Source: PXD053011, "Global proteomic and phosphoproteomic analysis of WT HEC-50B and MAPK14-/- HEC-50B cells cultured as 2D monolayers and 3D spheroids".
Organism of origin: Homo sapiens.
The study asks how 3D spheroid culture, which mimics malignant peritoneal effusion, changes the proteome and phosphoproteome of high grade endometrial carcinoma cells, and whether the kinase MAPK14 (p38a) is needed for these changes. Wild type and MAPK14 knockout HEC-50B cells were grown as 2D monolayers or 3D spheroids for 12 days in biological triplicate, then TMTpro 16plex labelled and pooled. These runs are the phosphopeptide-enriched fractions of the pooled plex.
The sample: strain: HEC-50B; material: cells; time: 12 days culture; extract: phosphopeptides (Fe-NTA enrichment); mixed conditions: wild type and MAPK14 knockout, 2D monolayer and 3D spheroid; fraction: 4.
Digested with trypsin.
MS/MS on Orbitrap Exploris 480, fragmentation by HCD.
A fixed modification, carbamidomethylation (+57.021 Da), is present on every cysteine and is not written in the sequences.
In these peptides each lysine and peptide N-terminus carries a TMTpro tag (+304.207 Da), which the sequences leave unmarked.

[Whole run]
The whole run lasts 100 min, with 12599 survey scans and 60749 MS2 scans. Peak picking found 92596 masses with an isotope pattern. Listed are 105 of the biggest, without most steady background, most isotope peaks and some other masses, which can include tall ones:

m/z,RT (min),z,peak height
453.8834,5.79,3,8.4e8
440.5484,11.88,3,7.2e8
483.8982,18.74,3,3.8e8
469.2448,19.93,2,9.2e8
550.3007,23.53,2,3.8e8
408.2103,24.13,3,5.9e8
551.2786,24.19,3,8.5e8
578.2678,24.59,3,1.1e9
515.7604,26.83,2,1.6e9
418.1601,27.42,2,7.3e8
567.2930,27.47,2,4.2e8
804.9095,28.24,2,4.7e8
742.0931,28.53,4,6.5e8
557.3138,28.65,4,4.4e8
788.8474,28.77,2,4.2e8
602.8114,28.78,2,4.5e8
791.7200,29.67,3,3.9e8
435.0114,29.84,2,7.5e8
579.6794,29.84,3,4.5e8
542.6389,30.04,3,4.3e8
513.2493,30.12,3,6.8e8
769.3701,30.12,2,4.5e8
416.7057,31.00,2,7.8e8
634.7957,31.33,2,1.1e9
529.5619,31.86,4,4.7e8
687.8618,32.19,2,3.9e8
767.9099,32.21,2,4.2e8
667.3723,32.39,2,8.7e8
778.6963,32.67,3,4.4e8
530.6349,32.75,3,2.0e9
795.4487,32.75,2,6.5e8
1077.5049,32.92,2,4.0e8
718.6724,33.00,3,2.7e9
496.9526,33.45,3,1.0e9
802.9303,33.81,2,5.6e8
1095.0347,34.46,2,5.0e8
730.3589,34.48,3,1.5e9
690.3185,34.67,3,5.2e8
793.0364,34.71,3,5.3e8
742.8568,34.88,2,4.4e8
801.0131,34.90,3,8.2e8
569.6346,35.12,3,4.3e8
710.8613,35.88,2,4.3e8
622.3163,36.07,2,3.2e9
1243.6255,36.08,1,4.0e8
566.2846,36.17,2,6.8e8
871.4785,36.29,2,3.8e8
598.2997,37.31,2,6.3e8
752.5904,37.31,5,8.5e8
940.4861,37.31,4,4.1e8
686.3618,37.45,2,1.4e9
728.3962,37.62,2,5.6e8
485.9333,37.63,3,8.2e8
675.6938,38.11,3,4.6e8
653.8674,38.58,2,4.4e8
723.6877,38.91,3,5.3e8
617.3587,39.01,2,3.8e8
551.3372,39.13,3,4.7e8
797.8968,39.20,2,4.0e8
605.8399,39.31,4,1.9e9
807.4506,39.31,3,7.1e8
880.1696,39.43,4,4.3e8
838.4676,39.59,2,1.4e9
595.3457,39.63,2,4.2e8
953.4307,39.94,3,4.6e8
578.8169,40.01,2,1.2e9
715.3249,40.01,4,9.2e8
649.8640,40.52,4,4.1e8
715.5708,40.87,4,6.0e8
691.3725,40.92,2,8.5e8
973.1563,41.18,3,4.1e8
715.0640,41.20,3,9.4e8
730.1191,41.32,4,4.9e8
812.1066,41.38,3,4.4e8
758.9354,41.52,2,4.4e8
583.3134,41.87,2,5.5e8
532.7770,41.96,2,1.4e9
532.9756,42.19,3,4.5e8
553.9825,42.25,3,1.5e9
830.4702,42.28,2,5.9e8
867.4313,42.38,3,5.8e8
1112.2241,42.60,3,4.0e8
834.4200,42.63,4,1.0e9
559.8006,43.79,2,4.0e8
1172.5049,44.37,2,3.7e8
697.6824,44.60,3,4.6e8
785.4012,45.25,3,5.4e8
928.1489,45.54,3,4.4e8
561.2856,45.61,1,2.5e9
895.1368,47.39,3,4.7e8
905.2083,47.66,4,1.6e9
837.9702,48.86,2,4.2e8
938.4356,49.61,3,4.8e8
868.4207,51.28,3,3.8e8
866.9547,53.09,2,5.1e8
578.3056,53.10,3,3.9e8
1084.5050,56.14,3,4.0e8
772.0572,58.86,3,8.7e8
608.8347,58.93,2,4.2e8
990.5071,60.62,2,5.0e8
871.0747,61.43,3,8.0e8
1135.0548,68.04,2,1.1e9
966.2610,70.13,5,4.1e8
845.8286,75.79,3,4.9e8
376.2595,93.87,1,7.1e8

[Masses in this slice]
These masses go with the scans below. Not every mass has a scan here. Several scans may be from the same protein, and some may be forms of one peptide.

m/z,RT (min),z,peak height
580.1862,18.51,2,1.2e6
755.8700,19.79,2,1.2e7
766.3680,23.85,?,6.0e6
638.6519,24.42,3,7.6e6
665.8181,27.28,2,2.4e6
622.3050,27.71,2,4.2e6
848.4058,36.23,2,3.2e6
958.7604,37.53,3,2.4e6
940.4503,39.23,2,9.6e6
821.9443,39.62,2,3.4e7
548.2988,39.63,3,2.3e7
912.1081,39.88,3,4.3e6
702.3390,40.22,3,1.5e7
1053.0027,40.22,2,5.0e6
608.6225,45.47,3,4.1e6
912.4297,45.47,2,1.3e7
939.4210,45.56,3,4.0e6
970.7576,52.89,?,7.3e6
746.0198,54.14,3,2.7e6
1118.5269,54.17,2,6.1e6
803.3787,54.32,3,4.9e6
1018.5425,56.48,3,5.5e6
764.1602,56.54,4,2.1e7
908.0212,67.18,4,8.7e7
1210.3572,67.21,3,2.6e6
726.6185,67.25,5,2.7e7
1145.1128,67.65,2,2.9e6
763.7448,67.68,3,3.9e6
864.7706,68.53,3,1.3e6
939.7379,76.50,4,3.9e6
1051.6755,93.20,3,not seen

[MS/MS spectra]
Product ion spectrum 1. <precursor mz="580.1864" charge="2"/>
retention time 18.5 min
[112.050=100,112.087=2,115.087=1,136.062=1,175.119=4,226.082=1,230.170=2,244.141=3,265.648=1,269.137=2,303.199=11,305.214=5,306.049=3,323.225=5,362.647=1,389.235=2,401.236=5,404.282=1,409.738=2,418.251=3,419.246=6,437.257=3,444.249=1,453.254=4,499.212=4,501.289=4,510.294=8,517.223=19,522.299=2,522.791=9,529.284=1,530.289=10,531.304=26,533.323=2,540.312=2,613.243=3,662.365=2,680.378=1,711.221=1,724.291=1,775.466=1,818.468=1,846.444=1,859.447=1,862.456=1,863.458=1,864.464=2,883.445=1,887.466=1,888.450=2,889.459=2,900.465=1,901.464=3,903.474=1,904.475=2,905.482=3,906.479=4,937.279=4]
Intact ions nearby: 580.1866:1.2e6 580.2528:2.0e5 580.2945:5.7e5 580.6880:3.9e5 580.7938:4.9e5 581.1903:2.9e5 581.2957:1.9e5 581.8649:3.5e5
ID: unknown

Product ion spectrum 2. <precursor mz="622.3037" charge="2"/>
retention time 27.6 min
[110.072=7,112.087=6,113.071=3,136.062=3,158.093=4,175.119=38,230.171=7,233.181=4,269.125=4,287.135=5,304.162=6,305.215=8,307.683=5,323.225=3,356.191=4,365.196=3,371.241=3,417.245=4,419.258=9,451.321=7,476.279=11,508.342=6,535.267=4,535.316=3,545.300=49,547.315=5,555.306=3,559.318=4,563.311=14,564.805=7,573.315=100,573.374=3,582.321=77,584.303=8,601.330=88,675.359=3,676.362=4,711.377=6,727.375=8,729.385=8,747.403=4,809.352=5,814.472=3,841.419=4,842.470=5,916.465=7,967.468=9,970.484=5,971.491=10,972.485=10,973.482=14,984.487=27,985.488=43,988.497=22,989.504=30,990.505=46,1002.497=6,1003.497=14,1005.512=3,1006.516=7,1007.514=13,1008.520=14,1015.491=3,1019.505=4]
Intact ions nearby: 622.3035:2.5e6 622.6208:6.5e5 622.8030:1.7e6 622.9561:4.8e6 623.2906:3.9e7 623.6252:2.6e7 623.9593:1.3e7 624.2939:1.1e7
ID: NGS[+79.9663]PSLER
Confidence: 0.99
Protein: Cyclin-dependent kinase inhibitor 1B (CDKN1B, P46527)
Peak annotations: 175.119 y1, 304.162 y2, 417.245 y3, 601.330 y5, 419.258 b1, 476.279 b2, 158.093 y1-NH3, 287.135 y2-NH3, 584.303 y5-NH3, 727.375 y7-H3PO4, 545.300 b3-H3PO4, 729.385 b5-H3PO4, 809.352 b5-H2O, 842.470 b6-H3PO4, 573.315 precursor-H3PO4++, 112.087 immonium R-NH3, 305.215 cleaved tag

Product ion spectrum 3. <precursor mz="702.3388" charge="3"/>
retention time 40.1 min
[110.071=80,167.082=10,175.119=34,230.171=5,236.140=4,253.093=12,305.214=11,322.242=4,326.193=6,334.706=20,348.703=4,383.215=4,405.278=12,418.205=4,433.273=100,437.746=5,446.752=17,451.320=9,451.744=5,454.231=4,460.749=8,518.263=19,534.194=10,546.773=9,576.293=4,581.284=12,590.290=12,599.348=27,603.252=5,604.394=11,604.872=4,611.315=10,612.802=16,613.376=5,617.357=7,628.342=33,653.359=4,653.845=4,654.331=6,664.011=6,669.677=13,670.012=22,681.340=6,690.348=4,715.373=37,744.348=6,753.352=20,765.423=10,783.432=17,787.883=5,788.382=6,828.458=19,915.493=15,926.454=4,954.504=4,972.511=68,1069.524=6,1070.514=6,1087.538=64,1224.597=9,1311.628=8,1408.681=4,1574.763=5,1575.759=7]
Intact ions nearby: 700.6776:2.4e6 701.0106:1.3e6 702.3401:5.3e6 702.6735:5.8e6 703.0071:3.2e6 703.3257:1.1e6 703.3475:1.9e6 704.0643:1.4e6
ID: QPS[+79.9663]PSHDGSLSPLQDR
Confidence: 0.95
Protein: Protein phosphatase 1 regulatory subunit 14A (PPP1R14A, Q96A00)
Peak annotations: 175.119 y1, 418.205 y3, 628.342 y5, 715.373 y6, 828.458 y7, 915.493 y8, 972.511 y9, 1087.538 y10, 1224.597 y11, 612.802 y11++, 1311.628 y12, 1408.681 y13, 433.273 b1, 611.315 y5-NH3, 954.504 y9-H2O, 1069.524 y10-H2O, 1070.514 y10-NH3, 1574.763 y15-H3PO4, 787.883 y15-H3PO4++, 599.348 b3-H3PO4, 783.432 b5-H3PO4, 460.749 b6-H3PO4++, 518.263 b7-H3PO4++, 546.773 b8-H3PO4++, 590.290 b9-H3PO4++, 690.348 b11-H3PO4++, 405.278 a1, 669.677 precursor-H3PO4+++, 253.093 internal HD, 454.231 internal PLQD, 110.071 immonium H, 305.214 cleaved tag, 670.012 precursor-H3PO4+++ 13C, 788.382 y15-H3PO4++ 13C, 1575.759 y15-H3PO4 13C

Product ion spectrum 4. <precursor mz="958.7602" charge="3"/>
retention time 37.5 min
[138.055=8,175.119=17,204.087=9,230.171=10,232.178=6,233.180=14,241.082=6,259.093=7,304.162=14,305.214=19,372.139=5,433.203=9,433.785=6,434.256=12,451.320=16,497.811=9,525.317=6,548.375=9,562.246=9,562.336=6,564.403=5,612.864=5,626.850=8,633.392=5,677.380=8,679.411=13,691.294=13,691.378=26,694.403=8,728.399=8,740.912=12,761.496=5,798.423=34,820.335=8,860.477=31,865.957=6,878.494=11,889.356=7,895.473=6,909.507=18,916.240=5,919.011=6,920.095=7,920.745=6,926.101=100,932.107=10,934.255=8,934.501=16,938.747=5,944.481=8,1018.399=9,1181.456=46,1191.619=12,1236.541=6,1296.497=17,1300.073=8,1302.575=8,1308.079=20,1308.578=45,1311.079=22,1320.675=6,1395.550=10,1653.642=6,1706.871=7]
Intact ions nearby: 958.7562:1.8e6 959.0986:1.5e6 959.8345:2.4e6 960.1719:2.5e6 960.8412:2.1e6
ID: EKQEEEVDYES[+79.9663]EEEEER
Confidence: 0.99
Protein: DNA-directed RNA polymerase I subunit RPA1 (POLR1A, O95602)
Peak annotations: 175.119 y1, 304.162 y2, 433.203 y3, 562.246 y4, 691.294 y5, 820.335 y6, 434.256 b1, 433.785 b2++, 497.811 b3++, 562.336 b4++, 626.850 b5++, 691.378 b6++, 740.912 b7++, 798.423 b8++, 944.481 b10++, 889.356 y7-H3PO4, 1018.399 y8-H3PO4, 1181.456 y9-H3PO4, 1296.497 y10-H3PO4, 1395.550 y11-H3PO4, 1653.642 y13-H3PO4, 926.101 precursor-H3PO4+++, 241.082 internal EE-H2O, 259.093 internal EE, 305.214 cleaved tag

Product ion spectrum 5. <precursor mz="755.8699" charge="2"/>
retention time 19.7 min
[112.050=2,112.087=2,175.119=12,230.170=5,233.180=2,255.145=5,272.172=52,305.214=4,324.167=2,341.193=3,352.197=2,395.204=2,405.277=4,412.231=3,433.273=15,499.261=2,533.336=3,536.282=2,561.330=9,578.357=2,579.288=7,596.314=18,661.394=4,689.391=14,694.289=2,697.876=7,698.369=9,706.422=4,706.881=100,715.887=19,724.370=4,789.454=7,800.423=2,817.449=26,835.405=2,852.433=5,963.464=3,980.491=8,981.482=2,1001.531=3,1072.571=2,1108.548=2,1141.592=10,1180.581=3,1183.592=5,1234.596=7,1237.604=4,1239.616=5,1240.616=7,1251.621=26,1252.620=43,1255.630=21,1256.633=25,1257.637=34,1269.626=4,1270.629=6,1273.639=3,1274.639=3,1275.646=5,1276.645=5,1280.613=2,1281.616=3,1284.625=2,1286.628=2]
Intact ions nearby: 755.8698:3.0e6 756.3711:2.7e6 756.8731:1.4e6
ID: QQQQPSAS[+79.9663]PR
Confidence: 0.99
Protein: Protein polybromo-1 (PBRM1, Q86U86)
Peak annotations: 175.119 y1, 272.172 y2, 694.289 y6, 433.273 b1, 561.330 b2, 689.391 b3, 817.449 b4, 1001.531 b6, 1072.571 b7, 255.145 y2-NH3, 341.193 y3-H3PO4, 412.231 y4-H3PO4, 499.261 y5-H3PO4, 596.314 y6-H3PO4, 724.370 y7-H3PO4, 852.433 y8-H3PO4, 980.491 y9-H3PO4, 800.423 b4-NH3, 1141.592 b8-H3PO4, 405.277 a1, 533.336 a2, 661.394 a3, 789.454 a4, 706.881 precursor-H3PO4++, 112.087 immonium R-NH3, 305.214 cleaved tag

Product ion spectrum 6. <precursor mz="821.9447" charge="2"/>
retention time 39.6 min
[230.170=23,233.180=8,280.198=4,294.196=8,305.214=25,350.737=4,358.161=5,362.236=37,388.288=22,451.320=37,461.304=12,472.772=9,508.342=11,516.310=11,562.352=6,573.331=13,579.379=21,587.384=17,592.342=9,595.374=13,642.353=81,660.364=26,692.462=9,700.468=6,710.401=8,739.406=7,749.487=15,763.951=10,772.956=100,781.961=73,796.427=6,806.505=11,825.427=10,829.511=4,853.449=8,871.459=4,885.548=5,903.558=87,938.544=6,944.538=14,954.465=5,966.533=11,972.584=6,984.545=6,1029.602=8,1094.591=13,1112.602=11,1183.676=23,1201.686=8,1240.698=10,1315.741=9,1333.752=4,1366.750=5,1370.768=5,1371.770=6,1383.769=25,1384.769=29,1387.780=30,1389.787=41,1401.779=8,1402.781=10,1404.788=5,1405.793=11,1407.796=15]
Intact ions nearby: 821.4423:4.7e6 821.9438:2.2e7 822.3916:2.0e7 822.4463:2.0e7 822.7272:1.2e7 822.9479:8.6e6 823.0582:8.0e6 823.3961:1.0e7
ID: GPGGS[+79.9663]PGGLQK
Confidence: 0.99
Protein: Protein phosphatase 1 regulatory subunit 14A (PPP1R14A, Q96A00)
Peak annotations: 451.320 y1, 579.379 y2, 692.462 y3, 749.487 y4, 806.505 y5, 903.558 y6, 362.236 b1, 516.310 b3, 573.331 b4, 562.352 y2-NH3, 972.584 y7-H3PO4, 1029.602 y8-H3PO4, 1183.676 y10-H3PO4, 592.342 y10-H3PO4++, 642.353 b5-H3PO4, 739.406 b6-H3PO4, 796.427 b7-H3PO4, 853.449 b8-H3PO4, 966.533 b9-H3PO4, 1094.591 b10-H3PO4, 772.956 precursor-H3PO4++, 305.214 cleaved tag

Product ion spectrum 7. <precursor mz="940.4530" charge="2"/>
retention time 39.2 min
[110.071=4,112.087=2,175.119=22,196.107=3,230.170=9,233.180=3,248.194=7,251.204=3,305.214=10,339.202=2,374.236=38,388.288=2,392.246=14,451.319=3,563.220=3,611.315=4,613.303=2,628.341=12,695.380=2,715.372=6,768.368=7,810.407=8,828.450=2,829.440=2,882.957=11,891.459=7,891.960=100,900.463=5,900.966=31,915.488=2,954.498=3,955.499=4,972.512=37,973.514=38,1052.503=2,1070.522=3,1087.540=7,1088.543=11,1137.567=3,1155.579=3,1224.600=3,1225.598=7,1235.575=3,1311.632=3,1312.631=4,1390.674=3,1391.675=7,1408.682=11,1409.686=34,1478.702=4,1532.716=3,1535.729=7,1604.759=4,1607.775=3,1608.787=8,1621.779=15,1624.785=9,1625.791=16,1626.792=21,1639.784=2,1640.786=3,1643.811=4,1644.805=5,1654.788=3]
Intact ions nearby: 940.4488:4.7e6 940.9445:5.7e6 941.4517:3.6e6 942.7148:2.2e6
Against scan 3, the neutral mass is about 225.10 Da lighter. Recurring here: scan 3's y6, y7, y8, y9, y10, y11, y12 and y13.
ID: S[+79.9663]PSHDGSLSPLQDR
Confidence: 0.99
Protein: Protein phosphatase 1 regulatory subunit 14A (PPP1R14A, Q96A00)
Peak annotations: 175.119 y1, 628.341 y5, 715.372 y6, 828.450 y7, 915.488 y8, 972.512 y9, 1087.540 y10, 1224.600 y11, 1311.632 y12, 1408.682 y13, 611.315 y5-NH3, 954.498 y9-H2O, 1070.522 y10-NH3, 1390.674 y13-H2O, 695.380 b4-H3PO4, 810.407 b5-H3PO4, 891.459 precursor-H3PO4++, 339.202 internal PLQ, 110.071 immonium H, 112.087 immonium R-NH3, 305.214 cleaved tag, 973.514 y9 13C, 1312.631 y12 13C

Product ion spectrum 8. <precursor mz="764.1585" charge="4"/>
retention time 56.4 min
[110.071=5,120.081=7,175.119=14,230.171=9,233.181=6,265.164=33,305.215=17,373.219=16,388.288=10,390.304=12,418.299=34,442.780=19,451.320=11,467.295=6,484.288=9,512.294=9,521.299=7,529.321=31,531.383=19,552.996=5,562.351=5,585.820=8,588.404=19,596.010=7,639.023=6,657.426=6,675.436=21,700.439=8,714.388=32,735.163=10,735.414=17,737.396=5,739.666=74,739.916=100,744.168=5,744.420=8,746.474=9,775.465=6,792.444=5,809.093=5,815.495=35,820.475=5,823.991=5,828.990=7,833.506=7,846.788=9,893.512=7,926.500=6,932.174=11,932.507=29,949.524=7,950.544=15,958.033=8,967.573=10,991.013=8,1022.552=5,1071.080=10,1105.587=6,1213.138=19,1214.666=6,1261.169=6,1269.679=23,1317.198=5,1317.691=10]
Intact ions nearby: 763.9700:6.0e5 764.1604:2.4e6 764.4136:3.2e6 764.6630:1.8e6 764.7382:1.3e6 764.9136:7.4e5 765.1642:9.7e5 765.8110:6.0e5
ID: ILGSAS[+79.9663]PEEEQEKPILDRPTR
Confidence: 0.99
Protein: SUZ RNA-binding domain-containing (SZRD1, Q7Z422)
Peak annotations: 175.119 y1, 373.219 y3, 529.321 y4, 265.164 y4++, 967.573 y8, 484.288 y8++, 700.439 y9++, 467.295 y9+++, 828.990 y11++, 552.996 y11+++, 893.512 y12++, 596.010 y12+++, 958.033 y13++, 639.023 y13+++, 1022.552 y14++, 1071.080 y15++, 714.388 y15+++, 418.299 b1, 531.383 b2, 588.404 b3, 675.436 b4, 746.474 b5, 512.294 y4-NH3, 950.544 y8-NH3, 820.475 y11-NH3++, 949.524 y13-NH3++, 1105.587 y16-H3PO4++, 1213.138 y19-H3PO4++, 1269.679 y20-H3PO4++, 657.426 b4-H2O, 815.495 b6-H3PO4, 390.304 a1, 739.666 precursor-H3PO4++++, 562.351 internal EK, 305.215 cleaved tag, 739.916 precursor-H3PO4++++ 13C

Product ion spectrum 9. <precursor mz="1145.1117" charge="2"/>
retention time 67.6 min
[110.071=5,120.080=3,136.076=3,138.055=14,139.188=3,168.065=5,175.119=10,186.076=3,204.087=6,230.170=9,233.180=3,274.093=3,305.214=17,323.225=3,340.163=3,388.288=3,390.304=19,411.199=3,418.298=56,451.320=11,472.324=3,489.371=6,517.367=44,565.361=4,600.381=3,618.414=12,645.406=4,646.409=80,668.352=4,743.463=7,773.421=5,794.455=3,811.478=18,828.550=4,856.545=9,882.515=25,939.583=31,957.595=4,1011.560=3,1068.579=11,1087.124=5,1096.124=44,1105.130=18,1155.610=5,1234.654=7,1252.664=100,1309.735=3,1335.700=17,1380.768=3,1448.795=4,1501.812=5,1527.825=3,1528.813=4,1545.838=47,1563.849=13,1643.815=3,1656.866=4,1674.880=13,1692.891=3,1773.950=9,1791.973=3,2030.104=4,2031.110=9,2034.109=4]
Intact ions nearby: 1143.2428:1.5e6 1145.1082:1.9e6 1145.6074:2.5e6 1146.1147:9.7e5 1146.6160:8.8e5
ID: LVEPLT[+79.9663]PSGEAPNQALLR
Confidence: 0.99
Protein: Epidermal growth factor receptor (EGFR, P00533)
Peak annotations: 175.119 y1, 472.324 y4, 600.381 y5, 811.478 y7, 882.515 y8, 1011.560 y9, 1068.579 y10, 1155.610 y11, 1252.664 y12, 1643.815 y15, 418.298 b1, 517.367 b2, 646.409 b3, 743.463 b4, 856.545 b5, 794.455 y7-NH3, 1234.654 y12-H2O, 1335.700 y13-H3PO4, 668.352 y13-H3PO4++, 1448.795 y14-H3PO4, 1545.838 y15-H3PO4, 773.421 y15-H3PO4++, 1674.880 y16-H3PO4, 1773.950 y17-H3PO4, 939.583 b6-H3PO4, 1309.735 b10-H3PO4, 1380.768 b11-H3PO4, 390.304 a1, 489.371 a2, 618.414 a3, 828.550 a5, 1096.124 precursor-H3PO4++, 340.163 internal PNQ, 411.199 internal APNQ, 305.214 cleaved tag

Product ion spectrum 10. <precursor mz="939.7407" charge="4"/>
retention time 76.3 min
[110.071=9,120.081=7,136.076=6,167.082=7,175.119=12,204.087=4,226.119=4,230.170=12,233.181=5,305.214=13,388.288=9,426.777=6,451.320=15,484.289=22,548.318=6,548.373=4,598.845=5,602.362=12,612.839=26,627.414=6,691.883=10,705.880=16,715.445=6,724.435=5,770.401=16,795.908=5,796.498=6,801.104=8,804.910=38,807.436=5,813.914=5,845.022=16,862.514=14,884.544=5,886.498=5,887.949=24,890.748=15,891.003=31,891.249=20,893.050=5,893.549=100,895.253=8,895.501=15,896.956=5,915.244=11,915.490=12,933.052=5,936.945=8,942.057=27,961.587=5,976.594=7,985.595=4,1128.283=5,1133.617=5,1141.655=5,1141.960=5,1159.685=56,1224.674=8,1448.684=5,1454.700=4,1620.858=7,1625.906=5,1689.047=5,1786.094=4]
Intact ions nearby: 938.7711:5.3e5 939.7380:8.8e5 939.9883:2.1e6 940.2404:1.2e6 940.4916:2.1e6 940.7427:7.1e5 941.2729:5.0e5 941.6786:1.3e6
ID: no confident match

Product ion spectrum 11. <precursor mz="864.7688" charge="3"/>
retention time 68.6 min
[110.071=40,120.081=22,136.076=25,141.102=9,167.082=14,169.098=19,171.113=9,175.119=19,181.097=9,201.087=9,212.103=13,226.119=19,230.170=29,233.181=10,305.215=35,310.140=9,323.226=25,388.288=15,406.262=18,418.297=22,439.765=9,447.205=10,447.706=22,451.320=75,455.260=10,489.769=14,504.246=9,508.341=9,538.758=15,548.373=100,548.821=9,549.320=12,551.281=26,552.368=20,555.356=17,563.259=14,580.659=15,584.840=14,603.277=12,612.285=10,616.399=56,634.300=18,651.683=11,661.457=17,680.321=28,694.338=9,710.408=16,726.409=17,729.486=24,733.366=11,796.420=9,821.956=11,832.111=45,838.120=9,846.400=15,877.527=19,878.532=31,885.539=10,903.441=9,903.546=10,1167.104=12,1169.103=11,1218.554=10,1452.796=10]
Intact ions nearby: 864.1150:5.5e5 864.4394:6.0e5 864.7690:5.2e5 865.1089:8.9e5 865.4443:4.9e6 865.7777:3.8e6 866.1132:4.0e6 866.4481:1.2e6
ID: TPLLSSLSATSNNS[+79.9663]TVACIDR isolated at M+1
Confidence: 0.55
Alternative assignments: TPLLSSLSATSNNST[+79.9663]VACIDR isolated at M+1, 0.25; TPLLSSLSATS[+79.9663]NNSTVACIDR isolated at M+1, 0.05
These differ only in where the modification sits.
Protein: Epidermal growth factor receptor (EGFR, P00533)
Peak annotations (first sequence): 175.119 y1, 563.259 y4, 634.300 y5, 733.366 y6, 406.262 b1, 616.399 b3, 729.486 b4, 903.546 b6, 903.441 y8-H3PO4, 1218.554 y11-H3PO4, 885.539 b6-H2O, 305.215 cleaved tag

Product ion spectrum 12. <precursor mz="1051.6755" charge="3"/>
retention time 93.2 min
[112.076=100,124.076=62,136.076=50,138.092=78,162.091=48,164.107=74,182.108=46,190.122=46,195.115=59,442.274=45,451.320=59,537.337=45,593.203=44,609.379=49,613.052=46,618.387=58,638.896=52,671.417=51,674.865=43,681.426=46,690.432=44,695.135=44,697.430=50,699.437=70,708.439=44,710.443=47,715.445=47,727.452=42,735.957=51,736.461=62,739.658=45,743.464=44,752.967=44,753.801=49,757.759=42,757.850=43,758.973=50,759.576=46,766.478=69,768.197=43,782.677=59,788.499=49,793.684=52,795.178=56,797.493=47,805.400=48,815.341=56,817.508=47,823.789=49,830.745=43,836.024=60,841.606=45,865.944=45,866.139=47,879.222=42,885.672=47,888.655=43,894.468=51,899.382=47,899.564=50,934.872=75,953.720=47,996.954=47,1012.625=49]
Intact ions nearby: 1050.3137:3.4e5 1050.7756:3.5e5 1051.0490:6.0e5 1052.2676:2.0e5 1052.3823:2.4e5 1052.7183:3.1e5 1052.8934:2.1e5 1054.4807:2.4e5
ID: no confident match

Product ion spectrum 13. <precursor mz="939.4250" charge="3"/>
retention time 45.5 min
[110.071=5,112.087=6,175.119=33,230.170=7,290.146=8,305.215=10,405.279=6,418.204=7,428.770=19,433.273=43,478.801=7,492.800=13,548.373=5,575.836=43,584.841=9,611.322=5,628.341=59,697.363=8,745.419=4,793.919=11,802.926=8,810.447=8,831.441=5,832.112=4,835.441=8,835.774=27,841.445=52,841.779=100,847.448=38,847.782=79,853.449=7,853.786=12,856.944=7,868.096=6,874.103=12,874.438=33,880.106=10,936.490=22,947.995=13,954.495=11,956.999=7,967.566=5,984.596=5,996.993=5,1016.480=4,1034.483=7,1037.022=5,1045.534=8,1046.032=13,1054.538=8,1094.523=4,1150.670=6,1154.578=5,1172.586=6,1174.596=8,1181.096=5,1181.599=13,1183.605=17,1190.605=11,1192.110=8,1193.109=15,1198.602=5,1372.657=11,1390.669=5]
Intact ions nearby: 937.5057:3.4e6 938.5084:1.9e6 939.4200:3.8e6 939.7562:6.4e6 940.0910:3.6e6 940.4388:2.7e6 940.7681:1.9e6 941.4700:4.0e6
Relative to scan 3, the neutral mass is about 711.26 Da heavier. Recurring here: that scan's b1, y1, y3 and y5.
ID: QPGLRQPS[+79.9663]PSHDGS[+79.9663]LS[+79.9663]PLQDR
Confidence: 0.70
Alternative assignments: QPGLRQPSPS[+79.9663]HDGS[+79.9663]LS[+79.9663]PLQDR, 0.10; QPGLRQPS[+79.9663]PS[+79.9663]HDGSLS[+79.9663]PLQDR, 0.05
These differ only in where the modification sits.
Protein: Protein phosphatase 1 regulatory subunit 14A (PPP1R14A, Q96A00)
Peak annotations (first sequence): 175.119 y1, 290.146 y2, 418.204 y3, 628.341 y5, 433.273 b1, 428.770 b5++, 984.596 b6, 492.800 b6++, 697.363 y6-H3PO4, 810.447 y7-H3PO4, 967.566 b6-NH3, 1150.670 b8-H3PO4, 575.836 b8-H3PO4++, 793.919 b12-H3PO4++, 405.279 a1, 110.071 immonium H, 112.087 immonium R-NH3, 305.215 cleaved tag

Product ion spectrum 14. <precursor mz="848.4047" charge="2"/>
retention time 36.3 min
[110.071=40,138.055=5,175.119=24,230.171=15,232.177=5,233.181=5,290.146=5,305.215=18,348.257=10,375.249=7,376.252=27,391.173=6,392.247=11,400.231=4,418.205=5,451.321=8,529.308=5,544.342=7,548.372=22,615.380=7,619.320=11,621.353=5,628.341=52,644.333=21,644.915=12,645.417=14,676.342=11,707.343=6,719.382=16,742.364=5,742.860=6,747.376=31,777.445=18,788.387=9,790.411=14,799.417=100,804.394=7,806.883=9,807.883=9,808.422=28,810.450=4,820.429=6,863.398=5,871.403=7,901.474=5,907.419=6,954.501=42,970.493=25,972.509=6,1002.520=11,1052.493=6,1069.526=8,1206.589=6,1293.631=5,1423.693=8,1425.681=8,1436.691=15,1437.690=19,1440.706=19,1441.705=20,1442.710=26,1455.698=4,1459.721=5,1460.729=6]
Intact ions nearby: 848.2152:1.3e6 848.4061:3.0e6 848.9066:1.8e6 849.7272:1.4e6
Against scan 3, the neutral mass is about 409.20 Da lighter. Recurring here: scan 3's y1, y3 and y5.
ID: SHDGSLS[+79.9663]PLQDR
Confidence: 0.99
Protein: Protein phosphatase 1 regulatory subunit 14A (PPP1R14A, Q96A00)
Peak annotations: 175.119 y1, 290.146 y2, 418.205 y3, 628.341 y5, 392.247 b1, 529.308 b2, 644.333 b3, 788.387 b5, 901.474 b6, 810.450 y7-H3PO4, 954.501 y9-H3PO4, 1069.526 y10-H3PO4, 1206.589 y11-H3PO4, 970.493 b7-H3PO4, 799.417 precursor-H3PO4++, 110.071 immonium H, 305.215 cleaved tag

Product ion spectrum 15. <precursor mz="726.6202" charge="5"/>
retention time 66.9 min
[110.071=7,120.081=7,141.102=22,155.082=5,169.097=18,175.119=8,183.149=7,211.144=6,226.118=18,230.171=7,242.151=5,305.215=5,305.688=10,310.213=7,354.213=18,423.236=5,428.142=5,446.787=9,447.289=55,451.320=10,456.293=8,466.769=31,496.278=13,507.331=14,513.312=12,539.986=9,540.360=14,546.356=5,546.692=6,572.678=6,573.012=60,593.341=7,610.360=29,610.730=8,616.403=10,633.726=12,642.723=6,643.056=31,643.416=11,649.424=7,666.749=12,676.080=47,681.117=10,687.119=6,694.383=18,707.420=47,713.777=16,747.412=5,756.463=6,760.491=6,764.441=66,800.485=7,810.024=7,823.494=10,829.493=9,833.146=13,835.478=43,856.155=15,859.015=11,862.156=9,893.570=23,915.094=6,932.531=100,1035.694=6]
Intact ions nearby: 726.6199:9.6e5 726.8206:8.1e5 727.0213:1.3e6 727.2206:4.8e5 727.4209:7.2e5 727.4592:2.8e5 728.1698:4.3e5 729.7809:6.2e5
ID: SKS[+79.9663]PPKVPIVIQDDSLPAGPPPQIR
Confidence: 0.85
Alternative assignments: S[+79.9663]KSPPKVPIVIQDDSLPAGPPPQIR, 0.15
These differ only in where the modification sits.
Protein: SUZ RNA-binding domain-containing (SZRD1, Q7Z422)
Peak annotations (first sequence): 175.119 y1, 513.312 y4, 305.688 y5++, 707.420 y6, 354.213 y6++, 764.441 y7, 835.478 y8, 932.531 y9, 466.769 y9++, 496.278 b3++, 539.986 b6+++, 859.015 b7++, 573.012 b7+++, 643.056 b9+++, 676.080 b10+++, 713.777 b11+++, 756.463 b12+++, 833.146 b14+++, 862.156 b15+++, 747.412 y7-NH3, 893.570 b3-H3PO4, 447.289 b3-H3PO4++, 760.491 b6-H3PO4++, 810.024 b7-H3PO4++, 915.094 b9-H3PO4++, 141.102 internal PA-CO, 155.082 internal GP, 169.097 internal PA, 183.149 internal PI-CO, 211.144 internal PI, 226.118 internal PQ, 242.151 internal IQ, 310.213 internal VPI, 305.215 cleaved tag

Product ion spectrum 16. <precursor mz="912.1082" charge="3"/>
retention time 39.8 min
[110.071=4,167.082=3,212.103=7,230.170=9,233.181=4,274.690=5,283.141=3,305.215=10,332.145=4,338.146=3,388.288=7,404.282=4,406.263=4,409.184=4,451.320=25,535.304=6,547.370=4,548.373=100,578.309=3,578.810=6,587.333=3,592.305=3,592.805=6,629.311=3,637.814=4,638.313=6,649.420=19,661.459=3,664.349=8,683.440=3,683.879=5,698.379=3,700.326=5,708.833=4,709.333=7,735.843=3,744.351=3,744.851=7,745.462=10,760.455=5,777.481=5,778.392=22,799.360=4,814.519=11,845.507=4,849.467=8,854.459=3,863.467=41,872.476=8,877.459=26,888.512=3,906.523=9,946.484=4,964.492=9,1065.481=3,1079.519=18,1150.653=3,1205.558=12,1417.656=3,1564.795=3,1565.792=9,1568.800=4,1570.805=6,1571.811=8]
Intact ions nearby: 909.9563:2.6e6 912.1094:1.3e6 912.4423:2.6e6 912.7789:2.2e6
ID: TEENVSDGS[+79.9663]PNAGSVEQTPK
Confidence: 0.99
Protein: Cyclin-dependent kinase inhibitor 1B (CDKN1B, P46527)
Peak annotations: 451.320 y1, 548.373 y2, 274.690 y2++, 649.420 y3, 777.481 y4, 906.523 y5, 406.263 b1, 535.304 b2, 664.349 b3, 778.392 b4, 877.459 b5, 964.492 b6, 1079.519 b7, 760.455 y4-NH3, 888.512 y5-H2O, 946.484 b6-H2O, 1205.558 b9-H3PO4, 849.467 a5, 212.103 internal PN, 283.141 internal PNA, 305.215 cleaved tag

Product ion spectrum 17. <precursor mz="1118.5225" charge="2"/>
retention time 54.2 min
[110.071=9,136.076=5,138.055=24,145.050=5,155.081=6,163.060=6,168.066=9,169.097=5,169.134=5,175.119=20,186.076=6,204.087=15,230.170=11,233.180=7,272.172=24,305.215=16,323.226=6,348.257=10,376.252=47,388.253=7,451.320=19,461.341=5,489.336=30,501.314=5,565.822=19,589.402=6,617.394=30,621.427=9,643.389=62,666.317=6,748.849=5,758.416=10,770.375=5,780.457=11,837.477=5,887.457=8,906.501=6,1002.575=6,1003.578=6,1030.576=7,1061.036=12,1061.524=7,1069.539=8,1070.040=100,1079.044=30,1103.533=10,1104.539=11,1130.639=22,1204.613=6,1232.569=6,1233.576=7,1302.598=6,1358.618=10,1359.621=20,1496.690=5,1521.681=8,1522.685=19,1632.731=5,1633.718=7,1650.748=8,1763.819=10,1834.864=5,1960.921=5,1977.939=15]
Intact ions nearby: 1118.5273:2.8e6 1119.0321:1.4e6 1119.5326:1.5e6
ID: ALQYGS[+79.9663]ESEEDAALAAAR
Confidence: 0.99
Protein: Protein polybromo-1 (PBRM1, Q86U86)
Peak annotations: 175.119 y1, 501.314 y5, 643.389 y7, 758.416 y8, 887.457 y9, 1103.533 y11, 1232.569 y12, 376.252 b1, 489.336 b2, 617.394 b3, 780.457 b4, 837.477 b5, 1358.618 y14-H3PO4, 1521.681 y15-H3PO4, 906.501 b6-H3PO4, 348.257 a1, 461.341 a2, 589.402 a3, 1069.539 precursor-H3PO4++, 136.076 immonium Y, 305.215 cleaved tag, 1104.539 y11 13C, 1233.576 y12 13C

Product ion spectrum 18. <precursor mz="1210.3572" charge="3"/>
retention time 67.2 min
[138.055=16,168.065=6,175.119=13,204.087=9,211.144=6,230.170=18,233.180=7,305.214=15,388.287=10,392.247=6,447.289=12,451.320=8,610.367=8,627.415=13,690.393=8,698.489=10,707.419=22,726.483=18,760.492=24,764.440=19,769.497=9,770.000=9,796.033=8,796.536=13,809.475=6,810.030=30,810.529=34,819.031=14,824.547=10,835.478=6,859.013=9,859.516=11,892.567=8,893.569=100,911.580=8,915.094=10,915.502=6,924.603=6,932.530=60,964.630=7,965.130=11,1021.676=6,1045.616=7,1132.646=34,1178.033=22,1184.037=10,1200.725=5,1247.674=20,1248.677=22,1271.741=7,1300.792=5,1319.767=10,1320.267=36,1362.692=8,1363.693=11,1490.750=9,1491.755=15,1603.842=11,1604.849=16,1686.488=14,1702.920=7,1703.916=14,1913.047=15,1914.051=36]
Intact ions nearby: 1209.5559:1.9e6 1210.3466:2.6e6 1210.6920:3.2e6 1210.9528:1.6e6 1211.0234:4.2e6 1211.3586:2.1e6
Same neutral mass as scan 15, at another charge and at about the same time. Recurring here: that scan's b7++, y1, y6, y7, y8 and y9.
ID: SKS[+79.9663]PPKVPIVIQDDSLPAGPPPQIR
Confidence: 0.99
Protein: SUZ RNA-binding domain-containing (SZRD1, Q7Z422)
Peak annotations: 175.119 y1, 610.367 y5, 707.419 y6, 764.440 y7, 835.478 y8, 932.530 y9, 1045.616 y10, 1132.646 y11, 1247.674 y12, 1362.692 y13, 1490.750 y14, 1603.842 y15, 1702.920 y16, 1913.047 y18, 1319.767 y22++, 392.247 b1, 824.547 b2, 809.475 b6++, 859.013 b7++, 690.393 y6-NH3, 915.502 y9-NH3, 893.569 b3-H3PO4, 447.289 b3-H3PO4++, 760.492 b6-H3PO4++, 810.030 b7-H3PO4++, 915.094 b9-H3PO4++, 964.630 b10-H3PO4++, 211.144 internal PI, 627.415 internal PPK, 726.483 internal PPKV, 305.214 cleaved tag, 810.529 b7-H3PO4++ 13C, 859.516 b7++ 13C, 965.130 b10-H3PO4++ 13C, 1248.677 y12 13C, 1363.693 y13 13C, 1491.755 y14 13C, 1604.849 y15 13C, 1703.916 y16 13C

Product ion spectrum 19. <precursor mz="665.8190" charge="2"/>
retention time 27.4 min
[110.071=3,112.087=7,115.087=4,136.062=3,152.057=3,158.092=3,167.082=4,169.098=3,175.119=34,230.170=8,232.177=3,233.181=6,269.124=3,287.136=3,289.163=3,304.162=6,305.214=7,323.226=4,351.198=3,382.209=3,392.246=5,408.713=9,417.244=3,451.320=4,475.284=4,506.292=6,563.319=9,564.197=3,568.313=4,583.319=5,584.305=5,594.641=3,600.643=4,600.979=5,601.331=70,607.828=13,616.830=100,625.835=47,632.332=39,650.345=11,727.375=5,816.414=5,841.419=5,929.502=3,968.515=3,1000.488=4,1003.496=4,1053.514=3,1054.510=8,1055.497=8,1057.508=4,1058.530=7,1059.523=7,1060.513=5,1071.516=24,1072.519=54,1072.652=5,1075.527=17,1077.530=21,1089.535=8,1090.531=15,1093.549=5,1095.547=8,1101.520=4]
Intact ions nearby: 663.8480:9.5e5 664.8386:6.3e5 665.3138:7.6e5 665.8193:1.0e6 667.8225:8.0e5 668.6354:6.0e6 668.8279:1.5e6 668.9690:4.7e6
Relative to scan 2, the neutral mass is about 87.03 Da heavier. The peaks in common include scan 2's y1, y2, y3 and y5. Shifted by that mass: that scan's b1 to 506.292 (b2 here).
ID: SNGS[+79.9663]PSLER
Confidence: 0.99
Protein: Cyclin-dependent kinase inhibitor 1B (CDKN1B, P46527)
Peak annotations: 175.119 y1, 304.162 y2, 417.244 y3, 601.331 y5, 392.246 b1, 506.292 b2, 158.092 y1-NH3, 287.136 y2-NH3, 583.319 y5-H2O, 584.305 y5-NH3, 727.375 y7-H3PO4, 841.419 y8-H3PO4, 632.332 b4-H3PO4, 816.414 b6-H3PO4, 929.502 b7-H3PO4, 616.830 precursor-H3PO4++, 112.087 immonium R-NH3, 305.214 cleaved tag

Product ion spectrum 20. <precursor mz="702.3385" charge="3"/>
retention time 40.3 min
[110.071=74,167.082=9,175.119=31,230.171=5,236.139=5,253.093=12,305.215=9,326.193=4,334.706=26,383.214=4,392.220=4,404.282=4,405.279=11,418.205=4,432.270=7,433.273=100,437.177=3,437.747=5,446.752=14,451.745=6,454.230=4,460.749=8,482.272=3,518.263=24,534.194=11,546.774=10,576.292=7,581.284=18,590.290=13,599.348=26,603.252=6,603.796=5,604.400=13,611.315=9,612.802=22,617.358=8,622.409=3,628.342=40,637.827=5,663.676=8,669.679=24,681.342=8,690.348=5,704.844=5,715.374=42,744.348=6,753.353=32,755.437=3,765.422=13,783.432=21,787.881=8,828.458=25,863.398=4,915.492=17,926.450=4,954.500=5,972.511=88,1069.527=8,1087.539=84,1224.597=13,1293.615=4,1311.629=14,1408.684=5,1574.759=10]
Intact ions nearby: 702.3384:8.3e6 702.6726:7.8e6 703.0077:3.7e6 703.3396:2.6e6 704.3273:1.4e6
The same precursor as scan 3 and at about the same time. Shared peaks include that scan's y7, y8, y9, y10, y11, y11++, y12 and y13.
ID: QPS[+79.9663]PSHDGSLSPLQDR
Confidence: 0.98
Protein: Protein phosphatase 1 regulatory subunit 14A (PPP1R14A, Q96A00)
Peak annotations: 175.119 y1, 418.205 y3, 628.342 y5, 715.374 y6, 828.458 y7, 915.492 y8, 972.511 y9, 1087.539 y10, 1224.597 y11, 612.802 y11++, 1311.629 y12, 1408.684 y13, 704.844 y13++, 433.273 b1, 611.315 y5-NH3, 954.500 y9-H2O, 1069.527 y10-H2O, 603.796 y11-H2O++, 1293.615 y12-H2O, 1574.759 y15-H3PO4, 787.881 y15-H3PO4++, 599.348 b3-H3PO4, 783.432 b5-H3PO4, 863.398 b5-H2O, 460.749 b6-H3PO4++, 518.263 b7-H3PO4++, 546.774 b8-H3PO4++, 590.290 b9-H3PO4++, 690.348 b11-H3PO4++, 405.279 a1, 669.679 precursor-H3PO4+++, 253.093 internal HD, 437.177 internal PSHD, 454.230 internal PLQD, 110.071 immonium H, 305.215 cleaved tag

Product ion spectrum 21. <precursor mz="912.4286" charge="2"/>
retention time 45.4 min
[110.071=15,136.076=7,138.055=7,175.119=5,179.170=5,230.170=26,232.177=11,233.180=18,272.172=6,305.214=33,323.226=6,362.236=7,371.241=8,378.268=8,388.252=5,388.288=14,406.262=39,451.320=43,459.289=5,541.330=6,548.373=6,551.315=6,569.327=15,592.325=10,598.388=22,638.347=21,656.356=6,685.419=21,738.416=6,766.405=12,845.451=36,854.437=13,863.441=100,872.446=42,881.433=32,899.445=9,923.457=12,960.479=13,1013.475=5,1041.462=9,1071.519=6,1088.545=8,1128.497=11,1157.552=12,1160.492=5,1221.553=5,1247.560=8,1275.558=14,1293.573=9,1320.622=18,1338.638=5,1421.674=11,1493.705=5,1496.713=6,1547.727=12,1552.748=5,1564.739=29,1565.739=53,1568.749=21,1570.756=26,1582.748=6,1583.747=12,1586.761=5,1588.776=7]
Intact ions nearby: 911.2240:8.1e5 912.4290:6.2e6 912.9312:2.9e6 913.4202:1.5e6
ID: TYS[+79.9663]QDCSFK
Confidence: 0.99
Protein: Protein polybromo-1 (PBRM1, Q86U86)
Peak annotations: 451.320 y1, 598.388 y2, 685.419 y3, 845.451 y4, 960.479 y5, 1088.545 y6, 406.262 b1, 569.327 b2, 1071.519 y6-NH3, 1157.552 y7-H3PO4, 1320.622 y8-H3PO4, 551.315 b2-H2O, 638.347 b3-H3PO4, 766.405 b4-H3PO4, 881.433 b5-H3PO4, 1041.462 b6-H3PO4, 1128.497 b7-H3PO4, 1275.558 b8-H3PO4, 378.268 a1, 541.330 a2, 863.441 precursor-H3PO4++, 136.076 immonium Y, 305.214 cleaved tag

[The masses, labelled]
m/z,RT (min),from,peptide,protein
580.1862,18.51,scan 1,no label,-
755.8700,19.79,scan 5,QQQQPSAS[+79.9663]PR,PBRM1
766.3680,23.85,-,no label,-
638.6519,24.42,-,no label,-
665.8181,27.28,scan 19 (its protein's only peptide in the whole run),SNGS[+79.9663]PSLER,CDKN1B (rests on one peptide)
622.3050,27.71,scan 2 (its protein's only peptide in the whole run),NGS[+79.9663]PSLER,CDKN1B (rests on one peptide)
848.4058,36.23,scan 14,SHDGSLS[+79.9663]PLQDR,PPP1R14A
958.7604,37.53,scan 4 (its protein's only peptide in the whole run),EKQEEEVDYES[+79.9663]EEEEER,POLR1A (rests on one peptide)
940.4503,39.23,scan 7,S[+79.9663]PSHDGSLSPLQDR,PPP1R14A
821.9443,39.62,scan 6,GPGGS[+79.9663]PGGLQK,PPP1R14A
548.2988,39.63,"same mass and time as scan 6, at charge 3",GPGGS[+79.9663]PGGLQK,PPP1R14A
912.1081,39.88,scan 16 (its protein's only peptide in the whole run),TEENVSDGS[+79.9663]PNAGSVEQTPK,CDKN1B (rests on one peptide)
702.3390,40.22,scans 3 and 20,QPS[+79.9663]PSHDGSLSPLQDR,PPP1R14A
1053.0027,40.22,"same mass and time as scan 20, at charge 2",QPS[+79.9663]PSHDGSLSPLQDR,PPP1R14A
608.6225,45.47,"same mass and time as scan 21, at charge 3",TYS[+79.9663]QDCSFK,PBRM1
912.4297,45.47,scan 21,TYS[+79.9663]QDCSFK,PBRM1
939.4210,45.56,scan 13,QPGLRQPS[+79.9663]PSHDGS[+79.9663]LS[+79.9663]PLQDR (site uncertain),PPP1R14A
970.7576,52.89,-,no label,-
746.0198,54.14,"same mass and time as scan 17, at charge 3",ALQYGS[+79.9663]ESEEDAALAAAR,PBRM1
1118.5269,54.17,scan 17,ALQYGS[+79.9663]ESEEDAALAAAR,PBRM1
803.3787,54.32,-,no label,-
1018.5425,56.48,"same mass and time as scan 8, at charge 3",ILGSAS[+79.9663]PEEEQEKPILDRPTR,SZRD1
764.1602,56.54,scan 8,ILGSAS[+79.9663]PEEEQEKPILDRPTR,SZRD1
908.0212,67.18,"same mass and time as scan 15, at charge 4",SKS[+79.9663]PPKVPIVIQDDSLPAGPPPQIR (site uncertain),SZRD1
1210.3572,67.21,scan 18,SKS[+79.9663]PPKVPIVIQDDSLPAGPPPQIR,SZRD1
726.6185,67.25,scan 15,SKS[+79.9663]PPKVPIVIQDDSLPAGPPPQIR (site uncertain),SZRD1
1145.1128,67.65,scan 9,LVEPLT[+79.9663]PSGEAPNQALLR,EGFR
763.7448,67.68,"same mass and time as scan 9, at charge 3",LVEPLT[+79.9663]PSGEAPNQALLR,EGFR
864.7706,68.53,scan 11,TPLLSSLSATSNNS[+79.9663]TVACIDR isolated at M+1 (site uncertain),EGFR
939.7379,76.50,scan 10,no label,-
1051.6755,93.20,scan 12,no label,-

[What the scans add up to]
- Scans 2, 16 and 19: 3 peptides of Cyclin-dependent kinase inhibitor 1B (CDKN1B, P46527). These scans cover residues 7-15 and 170-189 of its 198 residues.
- Scans 3, 6, 7, 13, 14 and 20: 5 peptides of Protein phosphatase 1 regulatory subunit 14A (PPP1R14A, Q96A00). These scans cover residues 22-32 and 121-141 of its 147 residues.
- Scans 5, 17 and 21: 3 peptides of Protein polybromo-1 (PBRM1, Q86U86). These scans cover residues 348-365, 946-954 and 1446-1455 of its 1689 residues.
- Scans 8, 15 and 18: 2 peptides of SUZ RNA-binding domain-containing (SZRD1, Q7Z422). These scans cover residues 37-61 and 102-122 of its 152 residues.
- Scans 9 and 11: 2 peptides of Epidermal growth factor receptor (EGFR, P00533). These scans cover residues 688-705 and 1032-1052 of its 1210 residues.